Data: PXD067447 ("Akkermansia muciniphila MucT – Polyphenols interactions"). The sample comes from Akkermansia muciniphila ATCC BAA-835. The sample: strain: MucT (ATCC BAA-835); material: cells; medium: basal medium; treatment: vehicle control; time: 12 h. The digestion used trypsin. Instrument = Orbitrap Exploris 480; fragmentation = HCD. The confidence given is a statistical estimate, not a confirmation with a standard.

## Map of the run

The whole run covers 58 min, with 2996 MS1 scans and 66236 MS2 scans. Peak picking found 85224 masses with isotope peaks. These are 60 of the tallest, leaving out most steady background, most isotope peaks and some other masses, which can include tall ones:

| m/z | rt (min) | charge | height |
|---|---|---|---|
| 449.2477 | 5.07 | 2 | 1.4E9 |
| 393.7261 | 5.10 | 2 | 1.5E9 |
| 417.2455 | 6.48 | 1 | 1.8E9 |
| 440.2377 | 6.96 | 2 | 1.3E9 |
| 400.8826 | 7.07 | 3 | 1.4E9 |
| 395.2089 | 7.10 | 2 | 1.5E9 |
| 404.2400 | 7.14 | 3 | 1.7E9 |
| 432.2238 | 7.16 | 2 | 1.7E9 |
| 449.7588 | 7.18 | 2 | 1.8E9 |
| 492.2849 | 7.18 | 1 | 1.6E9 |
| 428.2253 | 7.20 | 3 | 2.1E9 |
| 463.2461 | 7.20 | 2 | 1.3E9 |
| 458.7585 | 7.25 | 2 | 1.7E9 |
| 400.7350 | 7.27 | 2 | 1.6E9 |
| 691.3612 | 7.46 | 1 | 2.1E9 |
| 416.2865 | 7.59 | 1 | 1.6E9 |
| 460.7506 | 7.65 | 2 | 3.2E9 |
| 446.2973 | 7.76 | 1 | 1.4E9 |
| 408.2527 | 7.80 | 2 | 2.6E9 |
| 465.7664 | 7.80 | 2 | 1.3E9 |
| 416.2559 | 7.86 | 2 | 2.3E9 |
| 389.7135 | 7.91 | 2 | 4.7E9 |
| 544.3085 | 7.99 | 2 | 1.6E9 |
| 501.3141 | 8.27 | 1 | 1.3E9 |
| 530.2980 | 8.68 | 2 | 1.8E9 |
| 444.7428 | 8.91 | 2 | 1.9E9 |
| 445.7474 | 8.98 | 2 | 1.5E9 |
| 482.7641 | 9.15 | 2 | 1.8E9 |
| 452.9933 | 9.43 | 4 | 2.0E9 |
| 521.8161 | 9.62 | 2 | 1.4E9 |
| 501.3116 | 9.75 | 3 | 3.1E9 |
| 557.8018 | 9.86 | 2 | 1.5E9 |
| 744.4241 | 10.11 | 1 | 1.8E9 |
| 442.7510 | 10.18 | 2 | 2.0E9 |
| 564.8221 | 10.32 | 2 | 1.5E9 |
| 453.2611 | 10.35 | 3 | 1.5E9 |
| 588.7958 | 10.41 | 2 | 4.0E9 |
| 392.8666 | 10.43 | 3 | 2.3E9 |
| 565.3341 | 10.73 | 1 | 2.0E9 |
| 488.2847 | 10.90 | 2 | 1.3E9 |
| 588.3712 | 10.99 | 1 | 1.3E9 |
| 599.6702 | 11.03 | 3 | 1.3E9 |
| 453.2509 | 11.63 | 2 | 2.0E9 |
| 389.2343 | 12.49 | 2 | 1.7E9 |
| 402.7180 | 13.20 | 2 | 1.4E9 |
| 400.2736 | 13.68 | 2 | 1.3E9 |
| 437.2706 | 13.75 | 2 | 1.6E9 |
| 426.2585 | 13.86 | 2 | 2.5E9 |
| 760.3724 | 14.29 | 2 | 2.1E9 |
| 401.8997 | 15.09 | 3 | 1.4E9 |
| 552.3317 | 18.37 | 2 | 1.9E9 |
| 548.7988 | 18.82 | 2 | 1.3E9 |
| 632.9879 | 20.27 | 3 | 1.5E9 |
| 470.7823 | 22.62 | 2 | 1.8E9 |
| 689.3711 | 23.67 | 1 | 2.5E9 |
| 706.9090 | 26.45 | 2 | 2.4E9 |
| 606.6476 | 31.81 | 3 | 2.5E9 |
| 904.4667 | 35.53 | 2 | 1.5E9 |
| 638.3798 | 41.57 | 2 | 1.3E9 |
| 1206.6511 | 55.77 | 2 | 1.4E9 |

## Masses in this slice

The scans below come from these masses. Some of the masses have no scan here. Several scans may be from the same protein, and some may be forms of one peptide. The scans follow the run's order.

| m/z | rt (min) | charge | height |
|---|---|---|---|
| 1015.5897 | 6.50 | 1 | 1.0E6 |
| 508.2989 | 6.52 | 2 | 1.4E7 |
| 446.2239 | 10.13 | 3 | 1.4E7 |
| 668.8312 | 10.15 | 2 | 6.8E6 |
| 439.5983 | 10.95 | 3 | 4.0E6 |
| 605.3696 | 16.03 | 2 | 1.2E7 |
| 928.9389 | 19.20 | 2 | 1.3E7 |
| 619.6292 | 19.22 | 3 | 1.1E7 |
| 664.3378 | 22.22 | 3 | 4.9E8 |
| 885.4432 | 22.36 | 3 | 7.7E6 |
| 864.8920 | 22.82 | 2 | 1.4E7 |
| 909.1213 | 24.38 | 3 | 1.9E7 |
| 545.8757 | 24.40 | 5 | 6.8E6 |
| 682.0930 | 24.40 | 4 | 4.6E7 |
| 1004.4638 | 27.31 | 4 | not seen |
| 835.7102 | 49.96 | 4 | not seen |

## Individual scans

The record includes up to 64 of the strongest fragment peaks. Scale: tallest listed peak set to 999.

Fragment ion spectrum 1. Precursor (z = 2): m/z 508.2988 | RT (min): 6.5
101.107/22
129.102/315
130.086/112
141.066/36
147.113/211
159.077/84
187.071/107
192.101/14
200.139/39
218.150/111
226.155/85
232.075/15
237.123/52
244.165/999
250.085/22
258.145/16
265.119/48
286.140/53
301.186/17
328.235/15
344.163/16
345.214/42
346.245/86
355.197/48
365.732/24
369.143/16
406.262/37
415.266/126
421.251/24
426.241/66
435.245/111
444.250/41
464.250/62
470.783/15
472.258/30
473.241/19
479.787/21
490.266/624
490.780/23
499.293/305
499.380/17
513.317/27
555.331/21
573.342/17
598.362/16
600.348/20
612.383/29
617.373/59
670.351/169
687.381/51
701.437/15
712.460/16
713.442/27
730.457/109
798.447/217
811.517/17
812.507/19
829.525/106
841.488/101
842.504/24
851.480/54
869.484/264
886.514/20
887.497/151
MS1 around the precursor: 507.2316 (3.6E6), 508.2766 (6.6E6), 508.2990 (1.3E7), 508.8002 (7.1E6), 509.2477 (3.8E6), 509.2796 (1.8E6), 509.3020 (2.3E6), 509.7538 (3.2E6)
Proposed peptide: GEVIRDKAK (99%)
Protein: DUF883 domain-containing protein (Amuc_0162, B2ULW2)
Peak identities: 129.102 = y1-H2O, 499.293 = p-H2O++, 869.484 = b8, 798.447 = b7, 147.113 = y1, 670.351 = b6, 415.266 = y7++, 130.086 = y1-NH3, 435.245 = b8++, 218.150 = y2, 730.457 = y6, 187.071 = b2, 829.525 = y7, 841.488 = a8, 346.245 = y3, 159.077 = a2, 426.241 = b8-H2O++, 617.373 = y5, 851.480 = b8-H2O, 286.140 = b3, 444.250 = y4-NH3, 200.139 = y2-H2O, 406.262 = y7-H2O++, 513.317 = int(IRDK), 365.732 = y6++, 101.107 = imm K, 479.787 = y8++, 600.348 = y5-NH3, 811.517 = y7-H2O, 258.145 = a3, 470.783 = y8-H2O++, 328.235 = y3-H2O

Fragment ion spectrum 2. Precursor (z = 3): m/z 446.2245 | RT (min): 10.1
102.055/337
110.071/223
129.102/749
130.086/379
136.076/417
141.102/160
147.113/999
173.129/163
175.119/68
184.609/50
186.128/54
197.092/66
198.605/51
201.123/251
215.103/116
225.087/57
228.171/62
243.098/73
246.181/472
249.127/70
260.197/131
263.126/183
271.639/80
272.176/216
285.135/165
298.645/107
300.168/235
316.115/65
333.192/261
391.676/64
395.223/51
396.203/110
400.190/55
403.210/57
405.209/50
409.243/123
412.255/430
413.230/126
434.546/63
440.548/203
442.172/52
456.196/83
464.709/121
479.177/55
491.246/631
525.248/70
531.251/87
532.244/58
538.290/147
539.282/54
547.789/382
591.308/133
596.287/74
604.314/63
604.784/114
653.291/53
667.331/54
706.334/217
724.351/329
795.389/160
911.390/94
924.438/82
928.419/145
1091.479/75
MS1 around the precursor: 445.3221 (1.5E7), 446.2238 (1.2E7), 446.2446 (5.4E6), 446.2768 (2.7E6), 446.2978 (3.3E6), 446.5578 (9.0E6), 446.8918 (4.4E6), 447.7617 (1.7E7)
Proposed peptide: KFHEAGEEYVK (99%)
Protein: DUF883 domain-containing protein (Amuc_0162, B2ULW2)
Peak identities: 147.113 = y1, 129.102 = y1-H2O, 246.181 = y2, 136.076 = imm Y, 130.086 = y1-NH3, 102.055 = imm E, 724.351 = y6, 110.071 = imm H, 706.334 = y6-H2O, 440.548 = p-NH3+++, 263.126 = b4-NH3++, 285.135 = int(FH), 795.389 = y7, 538.290 = y4, 928.419 = b8, 413.230 = b3, 409.243 = y3, 464.709 = b8++, 604.784 = y10++, 396.203 = b3-NH3, 298.645 = b5-NH3++, 911.390 = b8-NH3, 531.251 = y9++, 456.196 = b8-NH3++, 924.438 = y8, 271.639 = b4++, 1091.479 = b9, 596.287 = b5-NH3, 525.248 = b4-NH3, 316.115 = int(GEE), 391.676 = b7-NH3++, 228.171 = y2-H2O, 479.177 = int(GEEY), 400.190 = b7++, 667.331 = y5, 395.223 = b3-H2O, 198.605 = b3-NH3++

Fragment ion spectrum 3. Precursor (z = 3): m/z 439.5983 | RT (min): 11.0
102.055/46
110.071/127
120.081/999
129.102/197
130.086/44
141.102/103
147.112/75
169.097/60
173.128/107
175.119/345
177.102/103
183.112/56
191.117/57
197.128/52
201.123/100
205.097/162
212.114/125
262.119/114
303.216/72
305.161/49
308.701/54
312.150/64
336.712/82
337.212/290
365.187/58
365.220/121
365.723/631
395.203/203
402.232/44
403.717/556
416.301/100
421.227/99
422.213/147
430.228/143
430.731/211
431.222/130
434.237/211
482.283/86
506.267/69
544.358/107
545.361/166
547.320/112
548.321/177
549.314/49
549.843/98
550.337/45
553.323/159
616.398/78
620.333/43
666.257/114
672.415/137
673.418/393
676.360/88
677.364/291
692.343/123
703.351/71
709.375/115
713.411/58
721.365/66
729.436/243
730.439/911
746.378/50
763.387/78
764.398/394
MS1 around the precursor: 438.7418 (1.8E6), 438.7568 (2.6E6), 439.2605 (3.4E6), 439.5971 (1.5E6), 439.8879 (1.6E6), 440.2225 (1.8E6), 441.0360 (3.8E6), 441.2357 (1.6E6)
Proposed peptide: AFAAAKVNQIRK (90%)
Protein: DUF883 domain-containing protein (Amuc_0162, B2ULW2)
Peak identities: 120.081 = imm F, 129.102 = y1-H2O, 544.358 = y4, 416.301 = y3, 549.843 = y10++, 147.112 = y1, 303.216 = y2, 191.117 = a2, 130.086 = y1-NH3

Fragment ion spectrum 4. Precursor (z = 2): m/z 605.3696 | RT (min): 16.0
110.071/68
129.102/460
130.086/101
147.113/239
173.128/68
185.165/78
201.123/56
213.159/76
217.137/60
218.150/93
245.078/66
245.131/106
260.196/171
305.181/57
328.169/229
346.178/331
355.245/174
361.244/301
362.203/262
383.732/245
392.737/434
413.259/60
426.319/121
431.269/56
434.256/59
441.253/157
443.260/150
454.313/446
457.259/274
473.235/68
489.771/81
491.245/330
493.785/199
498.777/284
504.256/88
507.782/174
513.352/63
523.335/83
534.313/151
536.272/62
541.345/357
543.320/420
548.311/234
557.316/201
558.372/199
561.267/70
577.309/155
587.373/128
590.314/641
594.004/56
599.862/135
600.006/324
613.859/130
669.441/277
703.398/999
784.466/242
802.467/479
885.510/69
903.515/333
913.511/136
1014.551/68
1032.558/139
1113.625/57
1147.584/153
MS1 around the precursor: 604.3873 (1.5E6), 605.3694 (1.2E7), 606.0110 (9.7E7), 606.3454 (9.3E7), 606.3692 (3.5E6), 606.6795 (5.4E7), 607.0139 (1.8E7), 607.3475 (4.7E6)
Proposed peptide: RVLVNPSPSLK (40%)
Protein: HAD-IB family hydrolase (AMLFYP55_00191, A0A6N2R3E8), if the peptide is right
Peak identities: 129.102 = y1-H2O, 383.732 = b7++, 147.113 = y1, 260.196 = y2, 130.086 = y1-NH3
Probable second peptide in the scan: RVVVSKDETVIVEGSAK (3+), giving 218.150 = y2, 305.181 = y3, 355.245 = b3, 362.203 = y4, 454.313 = b4, 491.245 = y5, 541.345 = b5, 590.314 = y6, 669.441 = b6, 703.398 = y7, 784.466 = b7, 802.467 = y8, 903.515 = y9, 913.511 = b8, 1014.551 = b9, 1032.558 = y10, 1113.625 = b10, 1147.584 = y11

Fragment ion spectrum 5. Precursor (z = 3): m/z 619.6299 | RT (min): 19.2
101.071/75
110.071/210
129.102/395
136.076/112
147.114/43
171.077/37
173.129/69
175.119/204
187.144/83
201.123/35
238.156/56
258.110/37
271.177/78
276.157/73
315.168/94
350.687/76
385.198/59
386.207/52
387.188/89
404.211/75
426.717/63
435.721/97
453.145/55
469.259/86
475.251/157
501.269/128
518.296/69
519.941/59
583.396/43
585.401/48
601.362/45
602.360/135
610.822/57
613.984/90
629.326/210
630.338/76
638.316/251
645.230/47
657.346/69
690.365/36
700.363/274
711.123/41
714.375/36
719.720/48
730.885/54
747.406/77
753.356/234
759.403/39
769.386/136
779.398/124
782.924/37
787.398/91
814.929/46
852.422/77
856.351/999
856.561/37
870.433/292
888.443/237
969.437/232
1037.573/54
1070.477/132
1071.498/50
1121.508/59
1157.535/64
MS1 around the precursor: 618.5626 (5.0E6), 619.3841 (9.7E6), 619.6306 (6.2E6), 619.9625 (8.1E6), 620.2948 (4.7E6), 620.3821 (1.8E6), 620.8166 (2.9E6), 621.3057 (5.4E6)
Proposed peptide: KAATEQASTICDYAQEK (99%)
Protein: DUF883 domain-containing protein (Amuc_0162, B2ULW2)
Peak identities: 856.351 = y7, 129.102 = y1-H2O, 870.433 = b9-H2O, 700.363 = b7, 638.316 = y5, 888.443 = b9, 969.437 = y8, 629.326 = b6, 475.251 = y4, 769.386 = b8-H2O, 1070.477 = y9, 501.269 = b5, 136.076 = imm Y, 435.721 = b9-H2O++, 315.168 = b6++, 787.398 = b8, 387.188 = y3-NH3, 271.177 = b3, 350.687 = b7++, 404.211 = y3, 101.071 = imm Q, 276.157 = y2, 385.198 = b8-H2O++, 453.145 = int(CDYA), 386.207 = y3-H2O, 147.114 = y1, 759.403 = a8, 258.110 = int(EQ)

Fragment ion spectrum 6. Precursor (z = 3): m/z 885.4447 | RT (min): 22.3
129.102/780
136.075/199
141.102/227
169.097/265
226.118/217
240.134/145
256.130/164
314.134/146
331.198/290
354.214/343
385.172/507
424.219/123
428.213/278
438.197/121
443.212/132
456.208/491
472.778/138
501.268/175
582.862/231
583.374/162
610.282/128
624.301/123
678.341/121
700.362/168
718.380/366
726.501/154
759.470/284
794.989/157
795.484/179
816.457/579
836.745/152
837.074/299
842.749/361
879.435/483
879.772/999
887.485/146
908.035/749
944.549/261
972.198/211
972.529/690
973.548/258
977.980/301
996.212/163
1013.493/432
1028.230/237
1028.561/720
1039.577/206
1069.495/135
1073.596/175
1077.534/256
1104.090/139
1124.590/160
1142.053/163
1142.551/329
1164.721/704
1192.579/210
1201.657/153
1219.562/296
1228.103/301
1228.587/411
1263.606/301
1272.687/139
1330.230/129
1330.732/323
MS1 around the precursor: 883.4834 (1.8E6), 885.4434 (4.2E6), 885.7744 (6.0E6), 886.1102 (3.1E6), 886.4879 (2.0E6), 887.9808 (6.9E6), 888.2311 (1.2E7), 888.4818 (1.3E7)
Relative to scan 5, the neutral mass is about 797.44 Da heavier. Recurring here: scan 5's b5 and b7. Shifted by that mass: scan 5's y1 to 944.549 (y8 here), y2 to 1073.596 (y9 here), y3 to 1201.657 (y10 here), y4 to 1272.687 (y11 here).
Proposed peptide: KAATEQASTICDYAQEKGEVIRDK (99%)
Protein: DUF883 domain-containing protein (Amuc_0162, B2ULW2)
Peak identities: 879.772 = p-NH3+++, 129.102 = y1-H2O, 816.457 = y7, 879.435 = p-H2O+++, 1013.493 = y18++, 718.380 = y12++, 842.749 = y23+++, 354.214 = b4-H2O, 1142.551 = y20++ 13C, 1228.103 = y22++, 1263.606 = y23++, 977.980 = y17++, 1219.562 = b12, 944.549 = y8, 1077.534 = y19++, 1192.579 = y21++, 136.075 = imm Y, 1073.596 = y9, 501.268 = b5, 700.362 = b7, 1142.053 = y20++, 1201.657 = y10, 1272.687 = y11, 472.778 = y8++, 610.282 = b12++

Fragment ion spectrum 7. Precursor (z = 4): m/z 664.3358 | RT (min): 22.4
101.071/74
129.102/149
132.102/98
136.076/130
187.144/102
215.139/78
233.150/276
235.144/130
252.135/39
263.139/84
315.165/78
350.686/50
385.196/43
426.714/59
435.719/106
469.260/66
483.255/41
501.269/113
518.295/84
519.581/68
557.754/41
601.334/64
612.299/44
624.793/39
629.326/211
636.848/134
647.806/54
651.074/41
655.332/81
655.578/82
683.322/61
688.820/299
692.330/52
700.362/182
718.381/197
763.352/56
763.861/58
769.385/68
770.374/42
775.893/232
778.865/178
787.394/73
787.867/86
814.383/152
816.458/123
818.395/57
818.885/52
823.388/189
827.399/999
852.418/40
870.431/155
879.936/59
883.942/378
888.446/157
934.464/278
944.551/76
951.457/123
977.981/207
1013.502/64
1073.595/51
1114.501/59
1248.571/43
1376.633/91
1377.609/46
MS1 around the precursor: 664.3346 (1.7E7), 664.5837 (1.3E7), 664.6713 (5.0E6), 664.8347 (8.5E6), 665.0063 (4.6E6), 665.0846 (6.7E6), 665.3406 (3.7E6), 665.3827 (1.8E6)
Same neutral mass as scan 6, in a different charge state and at about the same time. Shared peaks include scan 6's b5, b7, y7, y8, y9, y12++, y17++ and y18++.
Proposed peptide: KAATEQASTICDYAQEKGEVIRDK (99%)
Protein: DUF883 domain-containing protein (Amuc_0162, B2ULW2)
Peak identities: 827.399 = y14++, 883.942 = y15++, 934.464 = y16++, 775.893 = y13++, 629.326 = b6, 977.981 = y17++, 718.381 = y12++, 700.362 = b7, 888.446 = b9, 870.431 = b9-H2O, 129.102 = y1-H2O, 636.848 = y11++, 136.076 = imm Y, 816.458 = y7, 501.269 = b5, 435.719 = b9-H2O++, 187.144 = int(TI-CO), 315.165 = b6++, 215.139 = int(TI), 944.551 = y8, 101.071 = imm Q, 787.394 = b8, 769.385 = b8-H2O, 1013.502 = y18++, 601.334 = y10++, 818.395 = y14-H2O++, 818.885 = y14-NH3++, 1073.595 = y9, 350.686 = b7++, 612.299 = b6-NH3, 385.196 = b8-H2O++, 770.374 = b8-NH3, 483.255 = b5-H2O

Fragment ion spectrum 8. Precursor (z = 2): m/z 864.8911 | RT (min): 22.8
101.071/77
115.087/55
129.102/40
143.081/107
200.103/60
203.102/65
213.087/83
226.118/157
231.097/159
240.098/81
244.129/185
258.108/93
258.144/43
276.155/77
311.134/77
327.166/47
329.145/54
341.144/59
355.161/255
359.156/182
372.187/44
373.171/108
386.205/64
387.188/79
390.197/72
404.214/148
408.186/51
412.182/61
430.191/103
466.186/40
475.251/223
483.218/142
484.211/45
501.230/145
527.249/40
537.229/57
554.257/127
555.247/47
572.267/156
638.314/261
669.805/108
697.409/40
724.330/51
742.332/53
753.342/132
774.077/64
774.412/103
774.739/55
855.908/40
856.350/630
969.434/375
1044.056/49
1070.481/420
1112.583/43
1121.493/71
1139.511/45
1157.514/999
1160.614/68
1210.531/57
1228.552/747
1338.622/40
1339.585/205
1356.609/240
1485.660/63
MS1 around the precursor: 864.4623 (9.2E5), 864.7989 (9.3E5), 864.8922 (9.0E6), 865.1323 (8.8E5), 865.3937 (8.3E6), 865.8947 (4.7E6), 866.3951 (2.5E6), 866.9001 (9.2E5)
Compared with scan 5, the neutral mass is about 128.10 Da lighter. Shared peaks include that scan's y2, y3, y4, y5, y7, y8 and y9. Moved by the same mass: scan 5's b3 to 143.081 (b2 here), b5 to 373.171 (b4 here), b6 to 501.230 (b5 here), b7 to 572.267 (b6 here).
Proposed peptide: AATEQASTICDYAQEK (99%)
Protein: DUF883 domain-containing protein (Amuc_0162, B2ULW2)
Peak identities: 1157.514 = y10, 1228.552 = y11, 856.350 = y7, 1070.481 = y9, 969.434 = y8, 638.314 = y5, 355.161 = b4-H2O, 1356.609 = y12, 475.251 = y4, 1339.585 = y12-NH3, 244.129 = b3, 359.156 = int(TEQ), 231.097 = int(TE), 226.118 = b3-H2O, 572.267 = b6, 404.214 = y3, 501.230 = b5, 483.218 = b5-H2O, 753.342 = y6, 554.257 = b6-H2O, 373.171 = b4, 669.805 = y12-H2O++, 143.081 = b2, 430.191 = int(ATEQ), 258.108 = int(EQ), 213.087 = int(TE-H2O), 240.098 = int(EQ-H2O), 387.188 = y3-NH3, 276.155 = y2, 101.071 = imm Q, 311.134 = int(EQA-H2O), 203.102 = int(TE-CO), 386.205 = y3-H2O, 1485.660 = y13, 200.103 = int(QA), 341.144 = int(TEQ-H2O), 1210.531 = y11-H2O, 115.087 = a2, 329.145 = int(EQA), 742.332 = b8-H2O, 1139.511 = y10-H2O, 258.144 = y2-H2O, 129.102 = y1-H2O

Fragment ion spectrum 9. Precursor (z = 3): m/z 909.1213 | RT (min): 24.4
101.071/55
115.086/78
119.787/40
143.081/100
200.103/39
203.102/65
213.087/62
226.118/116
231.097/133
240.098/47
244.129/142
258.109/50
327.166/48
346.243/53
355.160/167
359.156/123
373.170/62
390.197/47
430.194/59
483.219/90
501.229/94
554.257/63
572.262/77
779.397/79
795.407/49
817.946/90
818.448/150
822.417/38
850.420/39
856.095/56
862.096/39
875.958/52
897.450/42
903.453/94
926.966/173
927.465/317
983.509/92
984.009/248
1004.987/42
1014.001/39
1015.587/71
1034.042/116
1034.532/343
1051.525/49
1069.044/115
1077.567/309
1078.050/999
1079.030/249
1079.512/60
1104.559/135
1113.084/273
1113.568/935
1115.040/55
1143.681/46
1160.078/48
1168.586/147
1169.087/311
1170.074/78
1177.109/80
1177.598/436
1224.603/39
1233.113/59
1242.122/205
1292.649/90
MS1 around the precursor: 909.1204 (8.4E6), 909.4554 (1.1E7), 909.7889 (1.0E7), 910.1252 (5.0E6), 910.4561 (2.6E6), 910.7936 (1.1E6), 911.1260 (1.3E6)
Relative to scan 8, this peptide measures about 996.57 Da heavier. Recurring here: that scan's b2, b3, b4, b5 and b6.
Proposed peptide: AATEQASTICDYAQEKGEVIRDKAK (99%)
Protein: DUF883 domain-containing protein (Amuc_0162, B2ULW2)
Peak identities: 927.465 = y16++ 13C, 1169.087 = y21-NH3++ 13C, 1077.567 = y19++, 1113.084 = y20++, 926.966 = y16++, 355.160 = b4-H2O, 818.448 = y14++ 13C, 1168.586 = y21-NH3++, 244.129 = b3, 1104.559 = y20-NH3++, 359.156 = int(TEQ), 226.118 = b3-H2O, 1034.042 = y18++, 1069.044 = y19-NH3++, 143.081 = b2, 903.453 = p-NH3+++, 501.229 = b5, 983.509 = y17++, 817.946 = y14++, 483.219 = b5-H2O, 1177.109 = y21++, 115.086 = a2, 572.262 = b6, 1015.587 = y9, 554.257 = b6-H2O, 373.170 = b4, 1233.113 = y22-NH3++, 430.194 = int(ATEQ), 101.071 = imm Q, 346.243 = y3, 1143.681 = y10

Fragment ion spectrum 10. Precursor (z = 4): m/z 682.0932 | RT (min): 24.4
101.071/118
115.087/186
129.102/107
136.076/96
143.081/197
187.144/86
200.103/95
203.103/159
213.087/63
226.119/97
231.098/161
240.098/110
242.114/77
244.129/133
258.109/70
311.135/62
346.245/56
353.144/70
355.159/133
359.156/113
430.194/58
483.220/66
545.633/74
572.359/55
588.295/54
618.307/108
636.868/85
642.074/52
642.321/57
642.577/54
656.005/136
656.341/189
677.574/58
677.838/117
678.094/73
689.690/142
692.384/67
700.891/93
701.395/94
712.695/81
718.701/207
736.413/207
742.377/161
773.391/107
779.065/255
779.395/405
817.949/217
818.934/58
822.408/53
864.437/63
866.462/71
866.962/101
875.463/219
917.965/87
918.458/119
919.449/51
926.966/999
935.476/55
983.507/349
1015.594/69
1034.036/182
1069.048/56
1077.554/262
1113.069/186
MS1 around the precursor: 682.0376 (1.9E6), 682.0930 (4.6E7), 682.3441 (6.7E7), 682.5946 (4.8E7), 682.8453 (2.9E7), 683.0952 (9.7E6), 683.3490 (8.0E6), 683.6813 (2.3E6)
The same neutral mass as scan 9, in a different charge state and at about the same time. The peaks in common include that scan's y3, y9, y14++, y16++, y17++, y18++, y19++ and y20++.
Proposed peptide: AATEQASTICDYAQEKGEVIRDKAK (99%)
Protein: DUF883 domain-containing protein (Amuc_0162, B2ULW2)
Peak identities: 926.966 = y16++, 983.507 = y17++, 1077.554 = y19++, 875.463 = y15++, 817.949 = y14++, 718.701 = y19+++, 736.413 = y13++, 143.081 = b2, 656.341 = y17+++ 13C, 115.087 = a2, 1113.069 = y20++, 1034.036 = y18++, 231.098 = int(TE), 742.377 = y20+++, 203.103 = int(TE-CO), 689.690 = y18+++, 656.005 = y17+++, 244.129 = b3, 355.159 = b4-H2O, 918.458 = y16-NH3++, 101.071 = imm Q, 677.838 = p-NH3++++, 359.156 = int(TEQ), 240.098 = int(EQ-H2O), 618.307 = y16+++, 129.102 = y1-H2O, 866.962 = y15-H2O++ 13C, 226.119 = b3-H2O, 136.076 = imm Y, 200.103 = int(QA), 701.395 = y12++ 13C, 700.891 = y12++, 917.965 = y16-H2O++, 636.868 = y11++, 545.633 = y14+++, 678.094 = p-NH3++++ 13C, 866.462 = y15-H2O++, 258.109 = int(EQ), 1015.594 = y9, 692.384 = y12-NH3++, 483.220 = b5-H2O, 213.087 = int(TE-H2O), 430.194 = int(ATEQ), 1069.048 = y19-NH3++, 346.245 = y3

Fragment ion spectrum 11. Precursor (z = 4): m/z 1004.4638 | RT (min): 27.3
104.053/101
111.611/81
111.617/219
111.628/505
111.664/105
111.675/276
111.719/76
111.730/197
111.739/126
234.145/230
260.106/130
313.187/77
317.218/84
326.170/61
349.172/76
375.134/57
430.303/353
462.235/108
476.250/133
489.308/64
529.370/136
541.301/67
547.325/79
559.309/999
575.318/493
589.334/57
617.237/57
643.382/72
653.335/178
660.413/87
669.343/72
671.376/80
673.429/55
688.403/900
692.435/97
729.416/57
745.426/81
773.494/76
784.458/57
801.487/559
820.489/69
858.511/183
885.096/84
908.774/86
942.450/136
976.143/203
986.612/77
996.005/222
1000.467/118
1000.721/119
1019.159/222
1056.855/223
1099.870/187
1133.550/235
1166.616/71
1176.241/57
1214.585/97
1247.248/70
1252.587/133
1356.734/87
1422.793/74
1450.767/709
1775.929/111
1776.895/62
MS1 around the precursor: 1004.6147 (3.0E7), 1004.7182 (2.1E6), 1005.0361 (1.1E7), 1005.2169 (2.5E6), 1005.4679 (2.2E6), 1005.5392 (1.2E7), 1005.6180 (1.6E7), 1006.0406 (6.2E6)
Proposed peptide: MQDNQTELETTAAANDTSCSC(+71.04)PSARELAVTRFQQAR (30%)
Protein: DUF883 domain-containing protein (Amuc_0162, B2ULW2), if the peptide is right
Peak identities: 1133.550 = y31+++, 1056.855 = y29+++, 996.005 = y17++, 1019.159 = y28+++, 976.143 = y27+++, 1099.870 = y30+++, 942.450 = y26+++, 1252.587 = y34+++, 260.106 = b2, 104.053 = imm M, 908.774 = y25+++, 885.096 = y24+++, 617.237 = b5, 1176.241 = y32+++, 375.134 = b3, 729.416 = y12-NH3++

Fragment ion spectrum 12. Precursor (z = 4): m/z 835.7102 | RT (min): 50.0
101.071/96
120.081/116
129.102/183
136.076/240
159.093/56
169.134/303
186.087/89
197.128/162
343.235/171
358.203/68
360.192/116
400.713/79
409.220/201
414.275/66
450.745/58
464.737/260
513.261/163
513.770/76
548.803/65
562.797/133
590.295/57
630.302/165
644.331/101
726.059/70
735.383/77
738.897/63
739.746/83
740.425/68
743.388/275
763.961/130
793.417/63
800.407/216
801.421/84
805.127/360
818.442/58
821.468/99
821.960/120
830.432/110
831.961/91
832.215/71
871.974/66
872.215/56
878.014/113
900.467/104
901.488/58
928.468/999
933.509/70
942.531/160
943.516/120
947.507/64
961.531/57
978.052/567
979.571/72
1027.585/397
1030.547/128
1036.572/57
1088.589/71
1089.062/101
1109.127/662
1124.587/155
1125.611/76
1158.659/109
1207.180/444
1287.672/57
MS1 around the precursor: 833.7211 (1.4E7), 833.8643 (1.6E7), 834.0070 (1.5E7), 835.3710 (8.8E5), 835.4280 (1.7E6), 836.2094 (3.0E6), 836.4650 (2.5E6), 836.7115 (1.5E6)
Proposed peptide: unknown

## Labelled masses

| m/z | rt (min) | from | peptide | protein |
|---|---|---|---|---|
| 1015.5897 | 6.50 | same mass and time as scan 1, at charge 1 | GEVIRDKAK | DUF883 domain-containing protein (B2ULW2) |
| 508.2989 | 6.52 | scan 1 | GEVIRDKAK | DUF883 domain-containing protein (B2ULW2) |
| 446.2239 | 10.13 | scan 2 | KFHEAGEEYVK | DUF883 domain-containing protein (B2ULW2) |
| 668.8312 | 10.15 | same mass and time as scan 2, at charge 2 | KFHEAGEEYVK | DUF883 domain-containing protein (B2ULW2) |
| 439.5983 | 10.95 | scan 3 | AFAAAKVNQIRK | DUF883 domain-containing protein (B2ULW2) |
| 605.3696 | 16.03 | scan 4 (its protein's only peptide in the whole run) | RVLVNPSPSLK (only a guess) | HAD-IB family hydrolase (A0A6N2R3E8), if the peptide is right (rests on one peptide) |
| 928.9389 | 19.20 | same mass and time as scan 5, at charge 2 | KAATEQASTICDYAQEK | DUF883 domain-containing protein (B2ULW2) |
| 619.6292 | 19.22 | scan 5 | KAATEQASTICDYAQEK | DUF883 domain-containing protein (B2ULW2) |
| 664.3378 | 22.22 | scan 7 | KAATEQASTICDYAQEKGEVIRDK | DUF883 domain-containing protein (B2ULW2) |
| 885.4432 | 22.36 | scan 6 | KAATEQASTICDYAQEKGEVIRDK | DUF883 domain-containing protein (B2ULW2) |
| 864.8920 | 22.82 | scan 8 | AATEQASTICDYAQEK | DUF883 domain-containing protein (B2ULW2) |
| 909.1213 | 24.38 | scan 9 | AATEQASTICDYAQEKGEVIRDKAK | DUF883 domain-containing protein (B2ULW2) |
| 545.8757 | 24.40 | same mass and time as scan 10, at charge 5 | AATEQASTICDYAQEKGEVIRDKAK | DUF883 domain-containing protein (B2ULW2) |
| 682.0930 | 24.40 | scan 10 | AATEQASTICDYAQEKGEVIRDKAK | DUF883 domain-containing protein (B2ULW2) |
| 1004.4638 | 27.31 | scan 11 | MQDNQTELETTAAANDTSCSC(+71.04)PSARELAVTRFQQAR (only a guess) | DUF883 domain-containing protein (B2ULW2), if the peptide is right |
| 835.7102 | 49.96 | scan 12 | unlabelled | - |

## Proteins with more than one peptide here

- Scans 1, 2, 3, 5, 6, 7, 8, 9 and 10: 7 peptides of DUF883 domain-containing protein (Amuc_0162, B2ULW2). These scans cover residues 37-84 of its 108 residues. Scan 11 may belong here too.